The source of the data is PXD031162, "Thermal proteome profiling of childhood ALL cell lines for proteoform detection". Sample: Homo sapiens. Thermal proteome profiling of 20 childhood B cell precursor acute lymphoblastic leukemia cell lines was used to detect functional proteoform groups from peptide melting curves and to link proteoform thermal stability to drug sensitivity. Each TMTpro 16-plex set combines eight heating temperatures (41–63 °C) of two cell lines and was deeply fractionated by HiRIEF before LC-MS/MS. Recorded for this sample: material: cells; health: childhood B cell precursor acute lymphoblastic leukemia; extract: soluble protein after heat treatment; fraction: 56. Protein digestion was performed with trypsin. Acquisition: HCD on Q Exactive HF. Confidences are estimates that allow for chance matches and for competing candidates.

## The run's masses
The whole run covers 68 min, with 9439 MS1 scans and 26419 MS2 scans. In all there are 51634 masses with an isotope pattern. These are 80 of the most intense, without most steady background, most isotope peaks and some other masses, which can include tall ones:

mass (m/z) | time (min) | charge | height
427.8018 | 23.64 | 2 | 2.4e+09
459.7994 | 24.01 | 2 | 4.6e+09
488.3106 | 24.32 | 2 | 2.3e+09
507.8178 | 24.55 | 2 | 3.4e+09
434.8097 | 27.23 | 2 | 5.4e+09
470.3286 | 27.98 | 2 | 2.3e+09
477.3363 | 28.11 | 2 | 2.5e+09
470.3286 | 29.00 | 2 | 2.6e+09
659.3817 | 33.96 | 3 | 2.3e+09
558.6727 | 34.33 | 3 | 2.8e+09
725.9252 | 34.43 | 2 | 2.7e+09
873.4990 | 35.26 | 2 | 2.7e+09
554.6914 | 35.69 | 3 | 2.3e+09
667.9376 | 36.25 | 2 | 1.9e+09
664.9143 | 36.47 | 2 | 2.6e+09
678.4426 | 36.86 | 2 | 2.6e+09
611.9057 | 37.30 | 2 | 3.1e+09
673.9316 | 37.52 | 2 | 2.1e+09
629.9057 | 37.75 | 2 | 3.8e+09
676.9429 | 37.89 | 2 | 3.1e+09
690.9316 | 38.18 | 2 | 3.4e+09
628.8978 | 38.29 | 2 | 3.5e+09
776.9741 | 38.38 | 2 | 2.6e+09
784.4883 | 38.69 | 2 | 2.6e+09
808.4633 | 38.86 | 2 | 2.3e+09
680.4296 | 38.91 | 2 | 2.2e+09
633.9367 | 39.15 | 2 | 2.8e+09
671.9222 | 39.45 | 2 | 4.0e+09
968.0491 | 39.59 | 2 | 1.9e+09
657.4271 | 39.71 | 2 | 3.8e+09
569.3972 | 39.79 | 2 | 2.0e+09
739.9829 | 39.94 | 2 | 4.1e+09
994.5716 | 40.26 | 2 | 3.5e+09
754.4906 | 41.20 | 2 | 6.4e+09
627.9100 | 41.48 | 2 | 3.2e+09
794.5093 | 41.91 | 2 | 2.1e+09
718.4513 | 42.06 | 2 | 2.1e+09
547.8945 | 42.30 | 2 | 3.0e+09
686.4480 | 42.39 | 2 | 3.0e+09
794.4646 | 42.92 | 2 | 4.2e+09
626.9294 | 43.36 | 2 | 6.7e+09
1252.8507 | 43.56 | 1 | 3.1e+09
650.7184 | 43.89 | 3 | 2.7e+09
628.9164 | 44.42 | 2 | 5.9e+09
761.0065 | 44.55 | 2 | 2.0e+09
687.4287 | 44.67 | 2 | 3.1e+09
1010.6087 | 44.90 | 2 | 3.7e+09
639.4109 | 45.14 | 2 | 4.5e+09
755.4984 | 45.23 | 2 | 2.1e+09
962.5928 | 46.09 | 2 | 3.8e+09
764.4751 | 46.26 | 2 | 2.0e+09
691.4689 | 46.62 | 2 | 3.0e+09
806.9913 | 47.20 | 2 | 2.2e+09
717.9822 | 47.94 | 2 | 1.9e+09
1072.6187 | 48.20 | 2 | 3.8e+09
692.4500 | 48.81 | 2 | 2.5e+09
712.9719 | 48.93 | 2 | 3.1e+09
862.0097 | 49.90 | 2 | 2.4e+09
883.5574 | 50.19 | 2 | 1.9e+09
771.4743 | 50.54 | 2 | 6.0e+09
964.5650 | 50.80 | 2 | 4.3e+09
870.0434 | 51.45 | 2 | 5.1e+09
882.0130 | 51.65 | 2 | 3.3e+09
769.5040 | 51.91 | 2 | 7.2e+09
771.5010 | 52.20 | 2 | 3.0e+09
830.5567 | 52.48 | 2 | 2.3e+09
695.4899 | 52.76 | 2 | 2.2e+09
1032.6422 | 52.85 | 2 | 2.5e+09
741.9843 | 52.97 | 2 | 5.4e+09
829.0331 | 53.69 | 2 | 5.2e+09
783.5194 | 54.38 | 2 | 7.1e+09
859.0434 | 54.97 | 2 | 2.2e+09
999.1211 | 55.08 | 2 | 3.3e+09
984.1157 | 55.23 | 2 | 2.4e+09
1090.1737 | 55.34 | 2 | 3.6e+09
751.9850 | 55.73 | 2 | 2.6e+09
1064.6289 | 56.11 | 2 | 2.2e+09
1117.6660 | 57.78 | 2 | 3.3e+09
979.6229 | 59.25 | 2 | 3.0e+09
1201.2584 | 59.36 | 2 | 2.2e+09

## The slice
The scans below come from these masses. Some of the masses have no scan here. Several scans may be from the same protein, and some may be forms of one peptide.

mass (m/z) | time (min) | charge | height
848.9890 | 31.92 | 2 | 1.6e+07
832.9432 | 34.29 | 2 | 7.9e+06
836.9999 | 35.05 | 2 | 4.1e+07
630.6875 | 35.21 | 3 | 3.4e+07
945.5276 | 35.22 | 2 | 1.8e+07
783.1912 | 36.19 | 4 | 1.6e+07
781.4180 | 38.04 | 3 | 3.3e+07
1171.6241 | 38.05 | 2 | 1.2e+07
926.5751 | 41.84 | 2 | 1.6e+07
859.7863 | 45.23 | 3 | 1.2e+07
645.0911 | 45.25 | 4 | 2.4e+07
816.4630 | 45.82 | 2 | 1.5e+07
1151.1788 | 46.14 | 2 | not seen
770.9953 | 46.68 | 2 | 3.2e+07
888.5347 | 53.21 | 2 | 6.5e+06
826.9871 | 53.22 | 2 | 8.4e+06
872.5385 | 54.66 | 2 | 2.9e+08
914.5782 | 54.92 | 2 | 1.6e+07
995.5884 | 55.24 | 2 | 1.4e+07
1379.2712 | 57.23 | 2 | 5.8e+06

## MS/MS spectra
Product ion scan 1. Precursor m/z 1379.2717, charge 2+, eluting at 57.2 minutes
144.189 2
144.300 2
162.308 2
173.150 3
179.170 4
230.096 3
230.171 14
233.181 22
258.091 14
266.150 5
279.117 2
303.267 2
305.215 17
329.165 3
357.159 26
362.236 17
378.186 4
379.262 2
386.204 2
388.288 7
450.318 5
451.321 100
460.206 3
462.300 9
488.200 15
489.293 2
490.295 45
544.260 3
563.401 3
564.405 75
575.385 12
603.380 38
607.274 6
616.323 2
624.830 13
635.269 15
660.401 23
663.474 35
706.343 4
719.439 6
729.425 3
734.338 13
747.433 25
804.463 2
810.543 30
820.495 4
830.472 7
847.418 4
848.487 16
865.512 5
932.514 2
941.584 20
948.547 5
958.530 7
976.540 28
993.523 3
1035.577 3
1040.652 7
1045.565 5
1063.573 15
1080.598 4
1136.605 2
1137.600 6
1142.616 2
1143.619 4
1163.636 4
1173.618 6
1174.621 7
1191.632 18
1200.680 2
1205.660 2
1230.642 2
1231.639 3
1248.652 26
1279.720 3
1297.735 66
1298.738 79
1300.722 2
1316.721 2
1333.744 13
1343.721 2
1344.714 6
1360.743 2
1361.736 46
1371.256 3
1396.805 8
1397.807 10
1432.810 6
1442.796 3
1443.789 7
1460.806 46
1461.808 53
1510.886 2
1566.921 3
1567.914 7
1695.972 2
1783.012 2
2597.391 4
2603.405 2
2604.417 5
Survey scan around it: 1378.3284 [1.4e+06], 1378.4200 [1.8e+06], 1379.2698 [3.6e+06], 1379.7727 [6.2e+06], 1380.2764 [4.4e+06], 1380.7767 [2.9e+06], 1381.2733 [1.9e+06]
Best match: (tmtpro)-GQLGSTQSQGLVPC(cam)VMFVLK(tmtpro)
Certainty: 99%
From: Nucleoporin NUP188 (NUP188, Q5SRE5)
Fragment matches: internal PC(cam)-CO at 230.096 | internal PC(cam) at 258.091 | internal MF at 279.117 | cleaved tag at 305.215 | internal VPC(cam) at 357.159 | b(1) at 362.236 | internal VMF at 378.186 | internal QLGS at 386.204 | y(1) at 451.321 | a(2) at 462.300 | internal PC(cam)VM at 488.200 | b(2) at 490.295 | y(2) at 564.405 | a(3) at 575.385 | b(3) at 603.380 | internal PC(cam)VMF at 635.269 | b(4) at 660.401 | y(3) at 663.474 | a(5) at 719.439 | b(5)-H2O at 729.425 | internal PC(cam)VMFV at 734.338 | b(5) at 747.433 | y(4) at 810.543 | b(6)-H2O at 830.472 | b(6) at 848.487 | y(5) at 941.584 | a(7) at 948.547 | b(7)-H2O at 958.530 | b(7) at 976.540 | a(8) at 1035.577 | y(6) at 1040.652 | b(8)-H2O at 1045.565 | b(8) at 1063.573 | a(9) at 1163.636 | b(9)-H2O at 1173.618 | b(9)-H2O isotope at 1174.621 | b(9) at 1191.632 | y(7) at 1200.680 | b(10)-H2O at 1230.642 | b(10) at 1248.652 | y(8) at 1297.735 | y(8) isotope at 1298.738 | a(11) at 1333.744 | b(11)-H2O at 1343.721 | b(11)-NH3 at 1344.714 | b(11) at 1361.736 | y(9) at 1396.805 | y(9) isotope at 1397.807 | a(12) at 1432.810 | b(12)-H2O at 1442.796 | b(12)-NH3 at 1443.789 | b(12) at 1460.806 | b(12) isotope at 1461.808 | y(11) at 1566.921

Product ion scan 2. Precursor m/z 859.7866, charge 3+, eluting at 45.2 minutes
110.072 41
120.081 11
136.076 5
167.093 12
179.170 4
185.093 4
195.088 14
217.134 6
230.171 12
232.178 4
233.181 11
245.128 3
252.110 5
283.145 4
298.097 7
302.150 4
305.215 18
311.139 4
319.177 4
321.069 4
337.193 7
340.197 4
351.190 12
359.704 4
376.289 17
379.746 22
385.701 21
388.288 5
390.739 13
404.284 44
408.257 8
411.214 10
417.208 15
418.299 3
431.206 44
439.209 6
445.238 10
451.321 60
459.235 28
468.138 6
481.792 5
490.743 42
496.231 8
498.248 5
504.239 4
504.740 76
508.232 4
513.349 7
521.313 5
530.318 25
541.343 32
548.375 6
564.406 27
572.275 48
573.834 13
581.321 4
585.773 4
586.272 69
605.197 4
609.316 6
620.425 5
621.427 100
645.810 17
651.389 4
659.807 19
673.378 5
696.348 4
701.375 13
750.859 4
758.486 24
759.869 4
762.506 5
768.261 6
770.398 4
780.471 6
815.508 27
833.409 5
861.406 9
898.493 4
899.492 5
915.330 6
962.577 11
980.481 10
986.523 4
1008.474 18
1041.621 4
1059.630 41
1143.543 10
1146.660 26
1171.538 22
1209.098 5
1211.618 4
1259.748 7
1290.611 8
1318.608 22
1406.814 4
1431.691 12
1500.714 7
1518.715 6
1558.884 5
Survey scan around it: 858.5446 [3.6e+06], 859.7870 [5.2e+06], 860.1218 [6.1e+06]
Best match: (tmtpro)-VHC(cam)C(cam)FYFISPFGHGLK(tmtpro)
Certainty: 99%
From: Septin-2 (SEPTIN2, Q15019)
Fragment matches: immonium H at 110.072 | immonium F at 120.081 | immonium Y at 136.076 | internal GH-CO at 167.093 | internal SP at 185.093 | internal GH at 195.088 | internal PF-CO at 217.134 | internal PF at 245.128 | internal GHG at 252.110 | internal FY-CO at 283.145 | internal HC(cam) at 298.097 | internal PFG at 302.150 | cleaved tag at 305.215 | internal FY at 311.139 | internal C(cam)C(cam) at 321.069 | b(3)++ at 351.190 | a(1) at 376.289 | y(4)++ at 379.746 | b(1) at 404.284 | y(5)++ at 408.257 | b(4)++ at 431.206 | internal PFGH at 439.209 | y(1) at 451.321 | internal C(cam)C(cam)F at 468.138 | y(6)++ at 481.792 | internal PFGHG at 496.231 | b(5)++ at 504.740 | a(2) at 513.349 | y(7)++ at 530.318 | b(2) at 541.343 | y(2) at 564.406 | y(8)++ at 573.834 | b(6)++ at 586.272 | internal HC(cam)C(cam)F at 605.197 | internal PFGHGL at 609.316 | y(3) at 621.427 | b(7)++ at 659.807 | a(3) at 673.378 | b(3) at 701.375 | b(9)-H2O++ at 750.859 | y(4) at 758.486 | b(9)++ at 759.869 | y(5) at 815.508 | a(4) at 833.409 | b(4) at 861.406 | y(6) at 962.577 | a(5) at 980.481 | b(5) at 1008.474 | y(7) at 1059.630 | a(6) at 1143.543 | y(8) at 1146.660 | b(6) at 1171.538 | y(9) at 1259.748 | a(7) at 1290.611 | b(7) at 1318.608 | y(10) at 1406.814 | b(8) at 1431.691 | b(9)-H2O at 1500.714 | b(9) at 1518.715

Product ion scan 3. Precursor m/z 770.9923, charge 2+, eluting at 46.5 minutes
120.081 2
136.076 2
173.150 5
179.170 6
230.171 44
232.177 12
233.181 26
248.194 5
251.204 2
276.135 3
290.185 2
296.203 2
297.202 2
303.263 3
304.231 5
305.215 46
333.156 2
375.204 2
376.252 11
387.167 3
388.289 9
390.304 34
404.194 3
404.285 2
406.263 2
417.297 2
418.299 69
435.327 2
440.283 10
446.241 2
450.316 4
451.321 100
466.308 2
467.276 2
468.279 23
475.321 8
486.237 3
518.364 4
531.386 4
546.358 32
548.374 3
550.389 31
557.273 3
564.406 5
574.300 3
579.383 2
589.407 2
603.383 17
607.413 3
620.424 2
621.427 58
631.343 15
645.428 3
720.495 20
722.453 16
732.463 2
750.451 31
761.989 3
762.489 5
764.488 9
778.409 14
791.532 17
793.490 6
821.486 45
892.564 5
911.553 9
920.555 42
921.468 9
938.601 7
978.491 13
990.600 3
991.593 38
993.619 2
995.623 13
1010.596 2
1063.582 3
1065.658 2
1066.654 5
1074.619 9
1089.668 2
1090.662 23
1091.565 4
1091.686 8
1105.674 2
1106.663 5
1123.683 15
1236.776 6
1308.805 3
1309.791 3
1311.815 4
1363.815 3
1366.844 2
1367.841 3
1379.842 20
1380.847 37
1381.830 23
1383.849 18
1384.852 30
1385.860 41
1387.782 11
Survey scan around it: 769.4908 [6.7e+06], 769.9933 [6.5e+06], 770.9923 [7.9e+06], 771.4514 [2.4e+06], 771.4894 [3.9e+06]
Best match: (tmtpro)-LQGFAVAVK(tmtpro)
Certainty: 99%
From: Glutathione reductase, mitochondrial (GSR, P00390)
Fragment matches: immonium F at 120.081 | internal GFA at 276.135 | cleaved tag at 305.215 | internal QGF at 333.156 | internal GFAV at 375.204 | a(1) at 390.304 | internal QGFA at 404.194 | b(1) at 418.299 | y(1) at 451.321 | a(2) at 518.364 | b(2) at 546.358 | y(2) at 550.389 | b(3) at 603.383 | y(3) at 621.427 | y(4) at 720.495 | a(4) at 722.453 | b(4) at 750.451 | precursor-H2O++ at 761.989 | precursor-H2O++ isotope at 762.489 | y(5) at 791.532 | a(5) at 793.490 | b(5) at 821.486 | a(6) at 892.564 | b(6) at 920.555 | y(6) at 938.601 | b(7) at 991.593 | y(7) at 995.623 | b(8) at 1090.662 | y(8)-NH3 at 1106.663 | y(8) at 1123.683

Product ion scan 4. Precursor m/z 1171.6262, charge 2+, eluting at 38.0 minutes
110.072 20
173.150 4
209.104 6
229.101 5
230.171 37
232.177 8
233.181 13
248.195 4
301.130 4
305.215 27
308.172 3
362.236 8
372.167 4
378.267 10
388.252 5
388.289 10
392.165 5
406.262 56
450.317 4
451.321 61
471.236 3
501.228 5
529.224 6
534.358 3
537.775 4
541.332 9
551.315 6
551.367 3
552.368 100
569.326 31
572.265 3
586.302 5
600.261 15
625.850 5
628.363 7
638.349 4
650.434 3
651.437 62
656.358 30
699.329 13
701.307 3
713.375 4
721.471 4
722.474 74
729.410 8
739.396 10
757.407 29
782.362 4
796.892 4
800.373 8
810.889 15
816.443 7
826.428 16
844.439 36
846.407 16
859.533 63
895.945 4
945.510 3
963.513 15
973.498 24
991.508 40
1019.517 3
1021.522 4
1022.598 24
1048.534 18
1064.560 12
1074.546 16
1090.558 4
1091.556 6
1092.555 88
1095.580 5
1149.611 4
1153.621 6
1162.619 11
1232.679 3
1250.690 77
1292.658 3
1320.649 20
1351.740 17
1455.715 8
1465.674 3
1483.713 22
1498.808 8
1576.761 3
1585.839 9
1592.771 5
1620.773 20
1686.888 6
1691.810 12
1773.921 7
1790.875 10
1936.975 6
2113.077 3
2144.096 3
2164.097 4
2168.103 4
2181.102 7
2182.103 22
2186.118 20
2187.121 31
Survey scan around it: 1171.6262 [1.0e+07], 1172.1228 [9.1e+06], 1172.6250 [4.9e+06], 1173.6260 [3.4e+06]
Best match: (tmtpro)-TYSTSFTPMYHAVTK(tmtpro)
Certainty: 99%
From: Glutathione reductase, mitochondrial (GSR, P00390)
Fragment matches: immonium H at 110.072 | internal HA at 209.104 | internal PM at 229.101 | internal YH at 301.130 | cleaved tag at 305.215 | internal HAV at 308.172 | internal YHA at 372.167 | a(1) at 378.267 | internal PMY at 392.165 | b(1) at 406.262 | y(1) at 451.321 | internal YHAV at 471.236 | internal PMYH at 529.224 | y(2)-H2O at 534.358 | a(2) at 541.332 | b(2)-H2O at 551.315 | y(2) at 552.368 | b(2) at 569.326 | internal PMYHA at 600.261 | y(8)++ at 625.850 | a(3) at 628.363 | b(3)-H2O at 638.349 | y(3) at 651.437 | b(3) at 656.358 | internal PMYHAV at 699.329 | y(4) at 722.474 | a(4) at 729.410 | b(4)-H2O at 739.396 | b(4) at 757.407 | b(11)++ at 810.889 | a(5) at 816.443 | b(5)-H2O at 826.428 | b(5) at 844.439 | b(12)++ at 846.407 | y(5) at 859.533 | b(13)++ at 895.945 | a(6) at 963.513 | b(6)-H2O at 973.498 | b(6) at 991.508 | y(6) at 1022.598 | a(7) at 1064.560 | b(7)-H2O at 1074.546 | b(7) at 1092.555 | precursor-H2O++ at 1162.619 | y(8)-H2O at 1232.679 | y(8) at 1250.690 | a(9) at 1292.658 | b(9) at 1320.649 | y(9) at 1351.740 | a(10) at 1455.715 | b(10) at 1483.713 | y(10) at 1498.808 | y(11) at 1585.839 | a(11) at 1592.771 | b(11) at 1620.773 | y(12) at 1686.888 | b(12) at 1691.810 | y(13) at 1773.921 | b(13) at 1790.875 | y(14) at 1936.975

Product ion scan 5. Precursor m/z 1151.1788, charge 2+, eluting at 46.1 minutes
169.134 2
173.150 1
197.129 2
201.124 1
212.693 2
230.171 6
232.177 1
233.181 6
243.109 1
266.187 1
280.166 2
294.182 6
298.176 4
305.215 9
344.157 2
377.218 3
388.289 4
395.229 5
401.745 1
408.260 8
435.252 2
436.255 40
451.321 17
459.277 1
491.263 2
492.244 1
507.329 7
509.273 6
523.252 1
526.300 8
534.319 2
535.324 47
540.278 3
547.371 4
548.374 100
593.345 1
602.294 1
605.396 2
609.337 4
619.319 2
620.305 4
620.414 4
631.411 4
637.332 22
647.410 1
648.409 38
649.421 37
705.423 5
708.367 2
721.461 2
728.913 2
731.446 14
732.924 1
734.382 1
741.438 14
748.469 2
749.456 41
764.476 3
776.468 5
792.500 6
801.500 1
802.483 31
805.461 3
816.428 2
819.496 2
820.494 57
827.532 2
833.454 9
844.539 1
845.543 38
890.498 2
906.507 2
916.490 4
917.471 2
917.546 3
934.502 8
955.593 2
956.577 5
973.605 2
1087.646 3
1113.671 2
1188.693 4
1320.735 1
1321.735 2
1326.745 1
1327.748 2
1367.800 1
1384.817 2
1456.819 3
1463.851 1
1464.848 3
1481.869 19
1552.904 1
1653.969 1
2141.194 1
Best match: (tmtpro)-MVITAPPVTNQPVTPK(tmtpro)
Certainty: 99%
From: Transcription initiation factor TFIID subunit 8 (TAF8, Q7Z7C8)
Fragment matches: internal PV-CO at 169.134 | internal PV at 197.129 | internal VT at 201.124 | internal NQ at 243.109 | internal PVT-H2O at 280.166 | internal PPV at 294.182 | internal PVT at 298.176 | cleaved tag at 305.215 | internal TNQ at 344.157 | internal PPVT at 395.229 | a(1) at 408.260 | b(1) at 436.255 | y(1) at 451.321 | a(2) at 507.329 | internal PPVTN at 509.273 | b(2) at 535.324 | internal PVTNQ at 540.278 | y(2) at 548.374 | a(3) at 620.414 | y(3)-H2O at 631.411 | internal PPVTNQ at 637.332 | b(3) at 648.409 | y(3) at 649.421 | a(4) at 721.461 | b(4)-H2O at 731.446 | y(11)-NH3++ at 732.924 | y(11)++ at 741.438 | b(4) at 749.456 | a(5) at 792.500 | b(5)-H2O at 802.483 | b(5) at 820.494 | y(5)-H2O at 827.532 | y(5) at 845.543 | b(6) at 917.546 | y(6)-H2O at 955.593 | y(6)-NH3 at 956.577 | y(6) at 973.605 | y(7) at 1087.646 | b(8) at 1113.671 | y(8) at 1188.693 | y(10)-NH3 at 1367.800 | y(10) at 1384.817 | b(11) at 1456.819 | y(11)-H2O at 1463.851 | y(11)-NH3 at 1464.848 | y(11) at 1481.869 | y(12) at 1552.904

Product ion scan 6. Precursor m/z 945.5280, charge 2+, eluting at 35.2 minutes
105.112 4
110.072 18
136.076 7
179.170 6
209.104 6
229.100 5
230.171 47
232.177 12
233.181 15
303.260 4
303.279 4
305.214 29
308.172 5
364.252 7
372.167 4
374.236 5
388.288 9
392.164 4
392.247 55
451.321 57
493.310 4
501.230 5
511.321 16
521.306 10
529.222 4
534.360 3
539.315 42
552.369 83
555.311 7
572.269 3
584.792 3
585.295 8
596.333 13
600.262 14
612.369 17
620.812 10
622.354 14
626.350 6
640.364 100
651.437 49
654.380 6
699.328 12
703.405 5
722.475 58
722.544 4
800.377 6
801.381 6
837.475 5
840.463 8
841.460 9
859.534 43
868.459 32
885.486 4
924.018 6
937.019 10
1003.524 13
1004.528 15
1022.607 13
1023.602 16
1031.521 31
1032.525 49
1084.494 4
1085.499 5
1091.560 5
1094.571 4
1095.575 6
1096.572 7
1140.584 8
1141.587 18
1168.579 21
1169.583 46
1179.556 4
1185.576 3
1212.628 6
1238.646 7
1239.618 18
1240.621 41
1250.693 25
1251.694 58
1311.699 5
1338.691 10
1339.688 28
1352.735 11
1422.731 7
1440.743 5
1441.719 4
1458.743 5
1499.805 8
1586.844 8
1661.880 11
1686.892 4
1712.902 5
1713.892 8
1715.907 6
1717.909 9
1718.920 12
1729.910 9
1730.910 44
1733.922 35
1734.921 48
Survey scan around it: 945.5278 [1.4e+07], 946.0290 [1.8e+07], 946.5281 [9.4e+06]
Relative to scan 4, this peptide measures about 452.20 Da lighter. Recurring here: scan 4's y(1), y(2), y(3), y(4), y(5) and y(8). Moved by the same mass: that scan's b(5) to 392.247 (b(1) here), b(6) to 539.315 (b(2) here), b(7) to 640.364 (b(3) here), b(9) to 868.459 (b(5) here), b(10) to 1031.521 (b(6) here).
Best match: (tmtpro)-SFTPMYHAVTK(tmtpro)
Certainty: 99%
From: Glutathione reductase, mitochondrial (GSR, P00390)
Fragment matches: immonium H at 110.072 | immonium Y at 136.076 | internal HA at 209.104 | internal PM at 229.100 | cleaved tag at 305.214 | internal HAV at 308.172 | a(1) at 364.252 | internal YHA at 372.167 | internal PMY at 392.164 | b(1) at 392.247 | y(1) at 451.321 | a(2) at 511.321 | b(2)-H2O at 521.306 | internal PMYH at 529.222 | y(2)-H2O at 534.360 | b(2) at 539.315 | y(2) at 552.369 | b(7)++ at 584.792 | internal PMYHA at 600.262 | a(3) at 612.369 | b(3)-H2O at 622.354 | b(3) at 640.364 | y(3) at 651.437 | internal PMYHAV at 699.328 | y(4) at 722.475 | a(5) at 840.463 | y(5) at 859.534 | b(5) at 868.459 | precursor-NH3++ at 937.019 | a(6) at 1003.524 | a(6) isotope at 1004.528 | b(6) at 1031.521 | a(7) at 1140.584 | b(7) at 1168.579 | b(8) at 1239.618 | y(8) at 1250.693 | b(9) at 1338.691

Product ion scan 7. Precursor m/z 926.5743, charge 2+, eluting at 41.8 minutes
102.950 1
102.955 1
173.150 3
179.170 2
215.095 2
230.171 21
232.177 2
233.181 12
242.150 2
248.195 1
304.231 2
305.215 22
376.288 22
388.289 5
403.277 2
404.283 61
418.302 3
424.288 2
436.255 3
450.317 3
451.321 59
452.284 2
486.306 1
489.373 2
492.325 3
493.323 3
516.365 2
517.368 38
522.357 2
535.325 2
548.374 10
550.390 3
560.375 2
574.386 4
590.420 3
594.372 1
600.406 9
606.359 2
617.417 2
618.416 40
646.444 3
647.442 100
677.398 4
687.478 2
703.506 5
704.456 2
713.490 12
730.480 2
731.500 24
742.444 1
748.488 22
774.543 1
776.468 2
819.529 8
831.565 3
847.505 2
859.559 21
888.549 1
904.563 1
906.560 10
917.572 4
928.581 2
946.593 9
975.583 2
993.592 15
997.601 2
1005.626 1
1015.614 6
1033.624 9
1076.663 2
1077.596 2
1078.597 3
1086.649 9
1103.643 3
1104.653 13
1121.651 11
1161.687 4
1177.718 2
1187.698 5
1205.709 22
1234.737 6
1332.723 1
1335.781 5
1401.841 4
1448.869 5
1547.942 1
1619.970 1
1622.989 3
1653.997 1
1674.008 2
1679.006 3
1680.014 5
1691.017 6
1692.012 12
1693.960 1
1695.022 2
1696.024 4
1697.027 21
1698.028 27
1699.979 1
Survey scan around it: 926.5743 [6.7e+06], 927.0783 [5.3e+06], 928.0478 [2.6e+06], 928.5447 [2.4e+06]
Best match: (tmtpro)-VLTIQSSATPVK(tmtpro)
Certainty: 99%
From: BMP-2-inducible protein kinase (BMP2K, Q9NSY1)
Fragment matches: internal IQ at 242.150 | cleaved tag at 305.215 | a(1) at 376.288 | b(1) at 404.283 | y(1) at 451.321 | a(2) at 489.373 | b(2) at 517.368 | y(2) at 550.390 | a(3) at 590.420 | b(3)-H2O at 600.406 | b(3) at 618.416 | y(3) at 647.442 | a(4) at 703.506 | b(4)-H2O at 713.490 | y(4)-H2O at 730.480 | b(4) at 731.500 | y(4) at 748.488 | y(5) at 819.529 | a(5) at 831.565 | b(5) at 859.559 | y(6)-H2O at 888.549 | y(6) at 906.560 | precursor-H2O++ at 917.572 | b(6)-H2O at 928.581 | b(6) at 946.593 | y(7)-H2O at 975.583 | y(7) at 993.592 | a(7) at 1005.626 | b(7)-H2O at 1015.614 | b(7) at 1033.624 | a(8) at 1076.663 | b(8)-H2O at 1086.649 | y(8)-H2O at 1103.643 | b(8) at 1104.653 | y(8) at 1121.651 | a(9) at 1177.718 | b(9)-H2O at 1187.698 | b(9) at 1205.709 | y(9) at 1234.737 | y(10) at 1335.781 | b(11) at 1401.841 | y(11) at 1448.869

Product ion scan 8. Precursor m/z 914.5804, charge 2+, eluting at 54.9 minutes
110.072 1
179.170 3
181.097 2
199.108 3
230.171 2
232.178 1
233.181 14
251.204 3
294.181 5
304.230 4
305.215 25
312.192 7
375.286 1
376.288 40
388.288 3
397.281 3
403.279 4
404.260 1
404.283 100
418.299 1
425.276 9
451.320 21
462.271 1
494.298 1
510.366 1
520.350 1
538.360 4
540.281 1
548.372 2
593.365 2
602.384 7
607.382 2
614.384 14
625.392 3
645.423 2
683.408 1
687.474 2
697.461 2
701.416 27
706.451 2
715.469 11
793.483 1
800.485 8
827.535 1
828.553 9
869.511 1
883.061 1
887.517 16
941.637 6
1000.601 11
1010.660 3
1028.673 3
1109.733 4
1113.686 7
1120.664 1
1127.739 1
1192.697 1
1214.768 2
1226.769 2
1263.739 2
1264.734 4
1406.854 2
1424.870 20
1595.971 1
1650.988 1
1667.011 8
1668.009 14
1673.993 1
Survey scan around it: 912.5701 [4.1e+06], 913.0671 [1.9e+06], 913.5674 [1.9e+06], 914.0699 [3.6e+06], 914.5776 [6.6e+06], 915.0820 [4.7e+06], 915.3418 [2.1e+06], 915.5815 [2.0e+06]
Best match: (tmtpro)-VPTIILSVSYK(tmtpro)
Certainty: 99%
From: Ankyrin repeat and sterile alpha motif domain-containing protein 1B (ANKS1B, Q7Z6G8)
Fragment matches: internal PT-H2O at 181.097 | internal PT at 199.108 | internal PTI-H2O at 294.181 | cleaved tag at 305.215 | internal PTI at 312.192 | a(1) at 376.288 | b(1) at 404.283 | internal PTII at 425.276 | y(1) at 451.320 | internal PTIIL at 538.360 | b(3) at 602.384 | y(2) at 614.384 | internal PTIILS at 625.392 | y(3)-H2O at 683.408 | a(4) at 687.474 | b(4)-H2O at 697.461 | y(3) at 701.416 | b(4) at 715.469 | y(4) at 800.485 | b(5) at 828.553 | y(5)-H2O at 869.511 | y(5) at 887.517 | b(6) at 941.637 | y(6) at 1000.601 | b(7)-H2O at 1010.660 | b(7) at 1028.673 | b(8)-H2O at 1109.733 | y(7) at 1113.686 | b(8) at 1127.739 | b(9) at 1214.768 | y(8) at 1226.769 | y(10)-H2O at 1406.854 | y(10) at 1424.870

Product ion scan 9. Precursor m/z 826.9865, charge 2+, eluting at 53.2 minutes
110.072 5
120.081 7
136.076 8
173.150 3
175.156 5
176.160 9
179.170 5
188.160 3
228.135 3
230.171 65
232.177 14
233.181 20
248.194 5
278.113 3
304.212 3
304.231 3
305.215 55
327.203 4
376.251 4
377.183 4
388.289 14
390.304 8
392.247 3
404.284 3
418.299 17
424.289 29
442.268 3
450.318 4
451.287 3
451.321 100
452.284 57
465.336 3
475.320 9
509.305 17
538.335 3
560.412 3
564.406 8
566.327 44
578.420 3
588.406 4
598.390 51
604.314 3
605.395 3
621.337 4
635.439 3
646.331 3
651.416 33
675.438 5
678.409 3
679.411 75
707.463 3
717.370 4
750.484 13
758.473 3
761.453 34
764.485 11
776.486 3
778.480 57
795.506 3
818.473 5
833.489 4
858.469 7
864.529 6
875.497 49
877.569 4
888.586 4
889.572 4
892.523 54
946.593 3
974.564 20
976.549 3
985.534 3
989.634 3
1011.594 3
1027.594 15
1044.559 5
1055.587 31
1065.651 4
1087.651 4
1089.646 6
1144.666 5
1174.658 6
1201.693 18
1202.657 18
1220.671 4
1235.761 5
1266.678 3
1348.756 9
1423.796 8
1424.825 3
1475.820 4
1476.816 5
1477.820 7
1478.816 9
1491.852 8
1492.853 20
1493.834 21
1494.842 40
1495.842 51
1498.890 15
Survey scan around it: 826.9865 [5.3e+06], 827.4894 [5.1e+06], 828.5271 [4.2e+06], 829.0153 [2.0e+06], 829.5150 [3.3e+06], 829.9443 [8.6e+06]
Best match: (tmtpro)-FGGLVNYFK(tmtpro)
Certainty: 99%
From: Synaptosomal-associated protein 29 (SNAP29, O95721)
Fragment matches: immonium F at 120.081 | immonium Y at 136.076 | internal GGL at 228.135 | internal NY at 278.113 | cleaved tag at 305.215 | internal LVN at 327.203 | internal VNY at 377.183 | a(1) at 424.289 | y(1) at 451.321 | b(1) at 452.284 | b(2) at 509.305 | a(3) at 538.335 | b(3) at 566.327 | y(2) at 598.390 | a(4) at 651.416 | b(4) at 679.411 | a(5) at 750.484 | y(3) at 761.453 | b(5) at 778.480 | precursor-NH3++ at 818.473 | y(4)-NH3 at 858.469 | a(6) at 864.529 | y(4) at 875.497 | b(6) at 892.523 | y(5) at 974.564 | a(7) at 1027.594 | b(7) at 1055.587 | y(6) at 1087.651 | y(7) at 1144.666 | a(8) at 1174.658 | y(8) at 1201.693 | b(8) at 1202.657

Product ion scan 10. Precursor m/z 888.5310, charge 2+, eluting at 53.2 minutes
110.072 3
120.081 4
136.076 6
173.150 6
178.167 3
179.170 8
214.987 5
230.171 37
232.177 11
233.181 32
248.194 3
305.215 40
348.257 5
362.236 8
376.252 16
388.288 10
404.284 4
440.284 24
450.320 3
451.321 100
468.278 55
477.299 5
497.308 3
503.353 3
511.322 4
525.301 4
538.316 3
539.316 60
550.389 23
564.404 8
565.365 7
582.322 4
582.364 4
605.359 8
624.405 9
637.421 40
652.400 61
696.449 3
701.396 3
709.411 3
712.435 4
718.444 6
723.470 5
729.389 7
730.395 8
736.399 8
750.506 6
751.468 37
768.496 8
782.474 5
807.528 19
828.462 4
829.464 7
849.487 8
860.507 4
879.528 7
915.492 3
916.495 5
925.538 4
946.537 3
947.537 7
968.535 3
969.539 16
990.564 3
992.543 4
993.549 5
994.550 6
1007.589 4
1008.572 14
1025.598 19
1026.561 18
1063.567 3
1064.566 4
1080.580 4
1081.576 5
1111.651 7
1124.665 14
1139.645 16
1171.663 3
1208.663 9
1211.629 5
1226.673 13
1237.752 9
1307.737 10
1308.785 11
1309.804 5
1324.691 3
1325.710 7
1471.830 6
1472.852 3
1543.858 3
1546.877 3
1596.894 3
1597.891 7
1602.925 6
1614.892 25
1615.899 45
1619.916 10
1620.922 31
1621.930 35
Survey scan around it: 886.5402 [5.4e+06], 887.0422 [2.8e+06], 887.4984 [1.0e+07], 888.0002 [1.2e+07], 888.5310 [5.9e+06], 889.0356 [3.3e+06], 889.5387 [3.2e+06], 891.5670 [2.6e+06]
Best match: (tmtpro)-YALVW(diox)GLSVK(tmtpro)
Certainty: 90%
From: Developmentally-regulated GTP-binding protein 1 (DRG1, Q9Y295)
Fragment matches: immonium Y at 136.076 | cleaved tag at 305.215 | a(1) at 440.284 | y(1) at 451.321 | b(1) at 468.278 | a(2) at 511.322 | b(2) at 539.316 | y(2) at 550.389 | a(3) at 624.405 | y(3) at 637.421 | b(3) at 652.400 | a(4) at 723.470 | y(4) at 750.506 | b(4) at 751.468 | y(5) at 807.528 | precursor-H2O++ at 879.528 | b(5) at 969.539 | y(6)-H2O at 1007.589 | y(6)-NH3 at 1008.572 | y(6) at 1025.598 | b(6) at 1026.561 | a(7) at 1111.651 | y(7) at 1124.665 | b(7) at 1139.645 | b(8)-H2O at 1208.663 | b(8) at 1226.673 | y(8) at 1237.752 | b(9)-H2O at 1307.737 | y(9) at 1308.785

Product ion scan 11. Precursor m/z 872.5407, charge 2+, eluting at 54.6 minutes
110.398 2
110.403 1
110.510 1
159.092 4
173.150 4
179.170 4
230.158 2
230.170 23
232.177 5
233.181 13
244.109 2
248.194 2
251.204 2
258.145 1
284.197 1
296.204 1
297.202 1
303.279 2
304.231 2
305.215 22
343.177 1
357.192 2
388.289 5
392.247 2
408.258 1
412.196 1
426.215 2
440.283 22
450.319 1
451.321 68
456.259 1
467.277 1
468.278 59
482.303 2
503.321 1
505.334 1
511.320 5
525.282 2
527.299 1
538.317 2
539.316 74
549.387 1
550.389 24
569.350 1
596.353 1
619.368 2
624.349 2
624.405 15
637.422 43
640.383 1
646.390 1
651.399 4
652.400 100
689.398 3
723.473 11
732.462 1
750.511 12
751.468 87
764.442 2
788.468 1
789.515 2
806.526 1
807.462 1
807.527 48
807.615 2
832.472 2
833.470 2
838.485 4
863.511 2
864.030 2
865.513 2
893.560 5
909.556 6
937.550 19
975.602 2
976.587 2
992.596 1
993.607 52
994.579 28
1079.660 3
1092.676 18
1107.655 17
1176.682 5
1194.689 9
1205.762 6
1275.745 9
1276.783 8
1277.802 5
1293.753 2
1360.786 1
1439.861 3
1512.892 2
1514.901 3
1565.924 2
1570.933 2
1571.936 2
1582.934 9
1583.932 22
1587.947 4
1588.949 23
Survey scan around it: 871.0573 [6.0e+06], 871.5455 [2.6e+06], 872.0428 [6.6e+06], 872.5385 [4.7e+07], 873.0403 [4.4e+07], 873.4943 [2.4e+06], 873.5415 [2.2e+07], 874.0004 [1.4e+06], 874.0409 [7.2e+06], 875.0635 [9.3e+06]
Against scan 10, the neutral mass is about 31.98 Da lighter. The peaks in common include scan 10's b(2), b(3), b(4), y(1), y(2), y(3), y(4) and y(5). Moved by the same mass: that scan's b(5) to 937.550, b(6) to 994.579, b(7) to 1107.655, b(8) to 1194.689, y(6) to 993.607.
Best match: (tmtpro)-YALVWGLSVK(tmtpro)
Certainty: 99%
From: Developmentally-regulated GTP-binding protein 1 (DRG1, Q9Y295)
Fragment matches: immonium W at 159.092 | internal WG at 244.109 | internal GLS at 258.145 | internal ALV at 284.197 | cleaved tag at 305.215 | internal VWG at 343.177 | internal WGL at 357.192 | a(1) at 440.283 | y(1) at 451.321 | internal LVWG at 456.259 | b(1) at 468.278 | a(2) at 511.320 | b(2) at 539.316 | y(2) at 550.389 | a(3) at 624.405 | y(3) at 637.422 | b(3) at 652.400 | a(4) at 723.473 | y(4) at 750.511 | b(4) at 751.468 | y(5)-H2O at 789.515 | y(5) at 807.527 | precursor-NH3++ at 864.030 | a(5) at 909.556 | b(5) at 937.550 | y(6)-H2O at 975.602 | y(6)-NH3 at 976.587 | y(6) at 993.607 | b(6) at 994.579 | a(7) at 1079.660 | y(7) at 1092.676 | b(7) at 1107.655 | b(8)-H2O at 1176.682 | b(8) at 1194.689 | y(8) at 1205.762 | b(9)-H2O at 1275.745 | b(9) at 1293.753

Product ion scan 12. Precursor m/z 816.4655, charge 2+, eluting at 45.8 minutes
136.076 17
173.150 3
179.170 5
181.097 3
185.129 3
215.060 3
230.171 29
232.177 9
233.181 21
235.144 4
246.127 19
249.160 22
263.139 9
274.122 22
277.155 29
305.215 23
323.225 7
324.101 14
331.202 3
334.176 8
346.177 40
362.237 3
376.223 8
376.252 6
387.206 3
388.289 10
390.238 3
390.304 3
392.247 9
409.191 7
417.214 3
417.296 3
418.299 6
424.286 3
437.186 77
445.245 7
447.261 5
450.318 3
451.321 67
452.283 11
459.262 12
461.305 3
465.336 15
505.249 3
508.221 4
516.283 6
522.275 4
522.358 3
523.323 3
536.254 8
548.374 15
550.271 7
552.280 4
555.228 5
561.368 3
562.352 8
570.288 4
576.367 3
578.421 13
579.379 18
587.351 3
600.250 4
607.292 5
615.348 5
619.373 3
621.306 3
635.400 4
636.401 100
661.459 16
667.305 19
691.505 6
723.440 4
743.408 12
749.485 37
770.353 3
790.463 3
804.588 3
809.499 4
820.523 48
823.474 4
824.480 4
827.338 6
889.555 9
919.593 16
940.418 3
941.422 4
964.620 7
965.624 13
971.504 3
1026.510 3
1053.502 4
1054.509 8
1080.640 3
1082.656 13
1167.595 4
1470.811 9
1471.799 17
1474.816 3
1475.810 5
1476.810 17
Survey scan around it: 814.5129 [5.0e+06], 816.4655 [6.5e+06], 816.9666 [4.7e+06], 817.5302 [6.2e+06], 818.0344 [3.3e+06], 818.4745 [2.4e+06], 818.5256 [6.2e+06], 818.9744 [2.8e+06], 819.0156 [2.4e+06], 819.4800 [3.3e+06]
Best match: LYC(cam)IYVAIGQK(tmtpro)
Certainty: 99%
From: ATP synthase F(1) complex subunit alpha, mitochondrial (ATP5F1A, P25705)
Fragment matches: immonium Y at 136.076 | internal AI at 185.129 | internal YV-CO at 235.144 | internal C(cam)I-CO at 246.127 | a(2) at 249.160 | internal YV at 263.139 | internal C(cam)I at 274.122 | b(2) at 277.155 | cleaved tag at 305.215 | internal YC(cam) at 324.101 | internal YVA at 334.176 | internal IYV at 376.223 | a(3) at 409.191 | b(3) at 437.186 | internal IYVA at 447.261 | y(1) at 451.321 | a(4) at 522.275 | internal C(cam)IYV at 536.254 | b(4) at 550.271 | y(2)-H2O at 561.368 | y(2)-NH3 at 562.352 | y(2) at 579.379 | internal YC(cam)IY at 600.250 | y(3)-NH3 at 619.373 | y(3) at 636.401 | y(4) at 749.485 | y(5) at 820.523 | y(6) at 919.593 | y(7) at 1082.656

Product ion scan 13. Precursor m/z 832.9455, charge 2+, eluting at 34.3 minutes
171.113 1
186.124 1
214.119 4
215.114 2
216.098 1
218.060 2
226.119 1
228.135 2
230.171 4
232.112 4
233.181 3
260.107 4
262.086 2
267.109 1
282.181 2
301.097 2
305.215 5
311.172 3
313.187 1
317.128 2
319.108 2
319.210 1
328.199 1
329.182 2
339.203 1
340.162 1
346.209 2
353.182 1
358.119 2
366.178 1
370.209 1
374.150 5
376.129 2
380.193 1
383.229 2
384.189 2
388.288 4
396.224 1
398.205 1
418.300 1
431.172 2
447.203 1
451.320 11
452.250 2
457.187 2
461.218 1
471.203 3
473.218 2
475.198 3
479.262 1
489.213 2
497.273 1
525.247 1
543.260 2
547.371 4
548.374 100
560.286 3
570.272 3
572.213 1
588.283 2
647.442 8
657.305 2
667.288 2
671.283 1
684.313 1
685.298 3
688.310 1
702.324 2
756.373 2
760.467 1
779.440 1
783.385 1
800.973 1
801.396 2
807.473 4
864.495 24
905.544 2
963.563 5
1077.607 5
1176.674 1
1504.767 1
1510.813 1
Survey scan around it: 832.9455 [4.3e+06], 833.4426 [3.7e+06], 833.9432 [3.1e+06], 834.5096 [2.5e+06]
Best match: LGGTC(cam)VNVGC(cam)VPK(tmtpro)
Certainty: 99%
From: Glutathione reductase, mitochondrial (GSR, P00390)
Fragment matches: b(2) at 171.113 | internal VN-CO at 186.124 | internal VN at 214.119 | internal GGT at 216.098 | internal GC(cam) at 218.060 | b(3) at 228.135 | internal C(cam)V-CO at 232.112 | internal C(cam)V at 260.107 | internal TC(cam) at 262.086 | internal GTC(cam)-H2O at 301.097 | cleaved tag at 305.215 | b(4)-H2O at 311.172 | internal VNV at 313.187 | internal VGC(cam) at 317.128 | internal GTC(cam) at 319.108 | b(4) at 329.182 | internal VNVG at 370.209 | internal C(cam)VN at 374.150 | internal GGTC(cam) at 376.129 | internal NVGC(cam) at 431.172 | y(1) at 451.320 | a(5) at 461.218 | b(5)-H2O at 471.203 | internal C(cam)VNV at 473.218 | internal TC(cam)VN at 475.198 | b(5) at 489.213 | y(2) at 548.374 | a(6) at 560.286 | b(6)-H2O at 570.272 | b(6) at 588.283 | y(3) at 647.442 | b(7)-H2O at 684.313 | b(7)-NH3 at 685.298 | b(7) at 702.324 | b(8)-H2O at 783.385 | b(8) at 801.396 | y(4) at 807.473 | y(5) at 864.495 | y(6) at 963.563 | y(7) at 1077.607 | y(8) at 1176.674

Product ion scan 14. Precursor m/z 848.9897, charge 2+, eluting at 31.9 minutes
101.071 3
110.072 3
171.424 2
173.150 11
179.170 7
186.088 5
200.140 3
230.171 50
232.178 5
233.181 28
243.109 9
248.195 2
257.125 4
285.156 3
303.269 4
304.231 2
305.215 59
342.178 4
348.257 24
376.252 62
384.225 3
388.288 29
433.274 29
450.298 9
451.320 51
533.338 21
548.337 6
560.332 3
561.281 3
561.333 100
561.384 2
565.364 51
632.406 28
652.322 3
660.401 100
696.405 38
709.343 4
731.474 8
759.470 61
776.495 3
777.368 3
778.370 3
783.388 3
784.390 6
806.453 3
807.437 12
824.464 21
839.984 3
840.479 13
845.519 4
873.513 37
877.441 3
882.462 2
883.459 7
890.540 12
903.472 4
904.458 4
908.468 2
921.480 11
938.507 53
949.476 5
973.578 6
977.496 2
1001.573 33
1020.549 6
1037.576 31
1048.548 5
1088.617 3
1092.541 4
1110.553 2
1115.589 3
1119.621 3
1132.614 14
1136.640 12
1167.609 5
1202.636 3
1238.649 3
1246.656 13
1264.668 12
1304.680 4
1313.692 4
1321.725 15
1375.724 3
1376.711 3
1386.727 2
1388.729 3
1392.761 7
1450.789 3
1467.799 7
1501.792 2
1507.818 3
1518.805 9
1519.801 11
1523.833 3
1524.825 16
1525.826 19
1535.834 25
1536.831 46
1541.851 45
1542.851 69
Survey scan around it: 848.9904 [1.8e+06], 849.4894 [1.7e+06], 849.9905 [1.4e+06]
Best match: (tmtpro)-AGQVVNQMNK(tmtpro)
Certainty: 99%
From: BMP-2-inducible protein kinase (BMP2K, Q9NSY1)
Fragment matches: immonium Q at 101.071 | internal GQ at 186.088 | internal NQ at 243.109 | internal GQV at 285.156 | cleaved tag at 305.215 | internal VNQ at 342.178 | a(1) at 348.257 | b(1) at 376.252 | internal GQVV at 384.225 | b(2) at 433.274 | y(1) at 451.320 | a(3) at 533.338 | y(2)-NH3 at 548.337 | b(3) at 561.333 | y(2) at 565.364 | a(4) at 632.406 | b(4) at 660.401 | y(3) at 696.405 | a(5) at 731.474 | b(5) at 759.470 | y(4)-H2O at 806.453 | y(4)-NH3 at 807.437 | y(4) at 824.464 | precursor-H2O++ at 839.984 | precursor-NH3++ at 840.479 | a(6) at 845.519 | b(6) at 873.513 | y(5)-NH3 at 921.480 | y(5) at 938.507 | a(7) at 973.578 | b(7) at 1001.573 | y(6)-NH3 at 1020.549 | y(6) at 1037.576 | b(8)-NH3 at 1115.589 | y(7)-NH3 at 1119.621 | b(8) at 1132.614 | y(7) at 1136.640 | b(9) at 1246.656 | y(9) at 1321.725

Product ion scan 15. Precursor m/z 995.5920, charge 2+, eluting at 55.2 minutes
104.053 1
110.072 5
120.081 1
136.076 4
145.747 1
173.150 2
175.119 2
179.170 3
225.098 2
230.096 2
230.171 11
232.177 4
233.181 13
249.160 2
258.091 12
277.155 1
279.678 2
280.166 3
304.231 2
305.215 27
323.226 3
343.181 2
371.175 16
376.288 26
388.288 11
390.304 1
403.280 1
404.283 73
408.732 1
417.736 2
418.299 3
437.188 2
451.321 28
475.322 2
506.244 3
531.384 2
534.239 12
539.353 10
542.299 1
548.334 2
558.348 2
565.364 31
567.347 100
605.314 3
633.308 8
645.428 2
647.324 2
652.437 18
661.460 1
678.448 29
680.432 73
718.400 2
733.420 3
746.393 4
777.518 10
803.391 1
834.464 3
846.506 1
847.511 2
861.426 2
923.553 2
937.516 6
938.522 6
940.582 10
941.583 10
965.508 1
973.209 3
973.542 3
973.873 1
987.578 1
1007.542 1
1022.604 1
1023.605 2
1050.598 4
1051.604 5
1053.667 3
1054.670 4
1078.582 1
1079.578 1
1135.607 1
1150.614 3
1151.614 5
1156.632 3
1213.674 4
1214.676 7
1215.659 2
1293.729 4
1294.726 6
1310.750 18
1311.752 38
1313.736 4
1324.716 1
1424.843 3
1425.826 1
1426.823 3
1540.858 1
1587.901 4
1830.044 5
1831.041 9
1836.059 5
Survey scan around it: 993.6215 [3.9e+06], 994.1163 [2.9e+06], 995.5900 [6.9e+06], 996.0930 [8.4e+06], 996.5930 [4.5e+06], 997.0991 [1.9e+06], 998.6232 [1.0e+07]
Best match: (tmtpro)-VYIPC(cam)IYVLNK(tmtpro)
Certainty: 99%
From: Developmentally-regulated GTP-binding protein 1 (DRG1, Q9Y295)
Fragment matches: immonium Y at 136.076 | internal PC(cam)-CO at 230.096 | internal YI-CO at 249.160 | internal PC(cam) at 258.091 | internal YI at 277.155 | cleaved tag at 305.215 | internal IPC(cam) at 371.175 | a(1) at 376.288 | b(1) at 404.283 | internal C(cam)IY at 437.188 | y(1) at 451.321 | internal YIPC(cam) at 534.239 | a(2) at 539.353 | y(2)-NH3 at 548.334 | y(2) at 565.364 | b(2) at 567.347 | internal PC(cam)IYV at 633.308 | a(3) at 652.437 | y(3) at 678.448 | b(3) at 680.432 | internal PC(cam)IYVL at 746.393 | y(4) at 777.518 | y(5)-NH3 at 923.553 | b(5) at 937.516 | b(5) isotope at 938.522 | y(5) at 940.582 | y(5) isotope at 941.583 | a(6) at 1022.604 | a(6) isotope at 1023.605 | b(6) at 1050.598 | b(6) isotope at 1051.604 | y(6) at 1053.667 | b(7) at 1213.674 | y(8)-NH3 at 1293.729 | b(8)-H2O at 1294.726 | y(8) at 1310.750 | b(9) at 1425.826

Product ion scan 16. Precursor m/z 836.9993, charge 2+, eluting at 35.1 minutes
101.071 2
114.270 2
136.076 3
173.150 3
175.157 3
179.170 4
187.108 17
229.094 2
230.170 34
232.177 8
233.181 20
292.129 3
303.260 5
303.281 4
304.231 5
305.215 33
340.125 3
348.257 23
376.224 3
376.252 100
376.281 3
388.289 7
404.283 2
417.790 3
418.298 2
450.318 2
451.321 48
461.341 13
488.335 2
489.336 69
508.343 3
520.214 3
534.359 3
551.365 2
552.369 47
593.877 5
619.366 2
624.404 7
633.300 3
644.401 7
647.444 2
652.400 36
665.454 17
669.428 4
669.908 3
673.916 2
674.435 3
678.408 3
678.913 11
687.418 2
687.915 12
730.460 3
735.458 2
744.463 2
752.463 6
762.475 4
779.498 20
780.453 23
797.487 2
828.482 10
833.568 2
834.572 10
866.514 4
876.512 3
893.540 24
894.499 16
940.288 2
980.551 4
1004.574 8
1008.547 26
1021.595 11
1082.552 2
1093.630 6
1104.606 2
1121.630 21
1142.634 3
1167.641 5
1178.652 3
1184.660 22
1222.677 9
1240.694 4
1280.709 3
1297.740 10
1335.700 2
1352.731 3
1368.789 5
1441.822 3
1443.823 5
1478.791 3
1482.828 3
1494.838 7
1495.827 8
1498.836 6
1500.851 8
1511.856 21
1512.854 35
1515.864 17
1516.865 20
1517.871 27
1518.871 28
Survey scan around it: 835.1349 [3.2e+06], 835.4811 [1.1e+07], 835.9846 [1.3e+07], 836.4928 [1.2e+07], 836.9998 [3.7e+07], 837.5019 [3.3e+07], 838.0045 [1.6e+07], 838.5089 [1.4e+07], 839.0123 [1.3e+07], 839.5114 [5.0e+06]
Best match: (tmtpro)-AIYQNNLTK(tmtpro)
Certainty: 99%
From: Glutathione reductase, mitochondrial (GSR, P00390)
Fragment matches: immonium Q at 101.071 | immonium Y at 136.076 | internal NN at 229.094 | internal YQ at 292.129 | cleaved tag at 305.215 | a(1) at 348.257 | b(1) at 376.252 | y(1) at 451.321 | a(2) at 461.341 | b(2) at 489.336 | internal YQNN at 520.214 | y(2)-H2O at 534.359 | y(2) at 552.369 | a(3) at 624.404 | y(3)-H2O at 647.444 | b(3) at 652.400 | y(3) at 665.454 | a(4) at 752.463 | y(4)-NH3 at 762.475 | y(4) at 779.498 | b(4) at 780.453 | precursor-NH3++ at 828.482 | y(5)-NH3 at 876.512 | y(5) at 893.540 | b(5) at 894.499 | a(6) at 980.551 | y(6)-NH3 at 1004.574 | b(6) at 1008.547 | y(6) at 1021.595 | a(7) at 1093.630 | b(7)-NH3 at 1104.606 | b(7) at 1121.630 | y(7)-NH3 at 1167.641 | y(7) at 1184.660 | b(8) at 1222.677 | y(8)-NH3 at 1280.709 | y(8) at 1297.740

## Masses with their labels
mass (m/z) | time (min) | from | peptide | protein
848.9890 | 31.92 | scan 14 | (tmtpro)-AGQVVNQMNK(tmtpro) | BMP2K
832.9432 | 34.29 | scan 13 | LGGTC(cam)VNVGC(cam)VPK(tmtpro) | GSR
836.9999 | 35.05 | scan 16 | (tmtpro)-AIYQNNLTK(tmtpro) | GSR
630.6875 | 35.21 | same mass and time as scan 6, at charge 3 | (tmtpro)-SFTPMYHAVTK(tmtpro) | GSR
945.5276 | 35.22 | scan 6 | (tmtpro)-SFTPMYHAVTK(tmtpro) | GSR
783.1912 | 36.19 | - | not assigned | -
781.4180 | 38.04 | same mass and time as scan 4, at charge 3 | (tmtpro)-TYSTSFTPMYHAVTK(tmtpro) | GSR
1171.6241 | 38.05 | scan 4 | (tmtpro)-TYSTSFTPMYHAVTK(tmtpro) | GSR
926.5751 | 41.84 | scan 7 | (tmtpro)-VLTIQSSATPVK(tmtpro) | BMP2K
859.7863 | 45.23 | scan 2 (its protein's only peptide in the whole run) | (tmtpro)-VHC(cam)C(cam)FYFISPFGHGLK(tmtpro) | SEPTIN2 (rests on one peptide)
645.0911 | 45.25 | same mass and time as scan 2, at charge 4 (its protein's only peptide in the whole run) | (tmtpro)-VHC(cam)C(cam)FYFISPFGHGLK(tmtpro) | SEPTIN2 (rests on one peptide)
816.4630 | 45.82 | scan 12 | LYC(cam)IYVAIGQK(tmtpro) | ATP5F1A
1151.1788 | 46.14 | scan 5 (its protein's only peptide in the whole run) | (tmtpro)-MVITAPPVTNQPVTPK(tmtpro) | TAF8 (rests on one peptide)
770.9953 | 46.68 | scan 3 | (tmtpro)-LQGFAVAVK(tmtpro) | GSR
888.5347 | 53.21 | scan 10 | (tmtpro)-YALVW(diox)GLSVK(tmtpro) | DRG1
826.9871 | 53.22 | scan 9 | (tmtpro)-FGGLVNYFK(tmtpro) | SNAP29
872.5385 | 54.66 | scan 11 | (tmtpro)-YALVWGLSVK(tmtpro) | DRG1
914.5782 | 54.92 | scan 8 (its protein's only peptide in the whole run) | (tmtpro)-VPTIILSVSYK(tmtpro) | ANKS1B (rests on one peptide)
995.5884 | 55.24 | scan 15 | (tmtpro)-VYIPC(cam)IYVLNK(tmtpro) | DRG1
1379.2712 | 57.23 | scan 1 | (tmtpro)-GQLGSTQSQGLVPC(cam)VMFVLK(tmtpro) | NUP188

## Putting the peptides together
- Scans 3, 4, 6, 13 and 16: 5 peptides of Glutathione reductase, mitochondrial (GSR, P00390). These scans cover residues 98-110, 156-164, 442-456 and 488-496 of its 522 residues.
- Scans 7 and 14: 2 peptides of BMP-2-inducible protein kinase (BMP2K, Q9NSY1). These scans cover residues 135-144 and 386-397 of its 1161 residues.
- Scans 10, 11 and 15: 2 peptides of Developmentally-regulated GTP-binding protein 1 (DRG1, Q9Y295). These scans cover residues 239-249 and 335-344 of its 367 residues.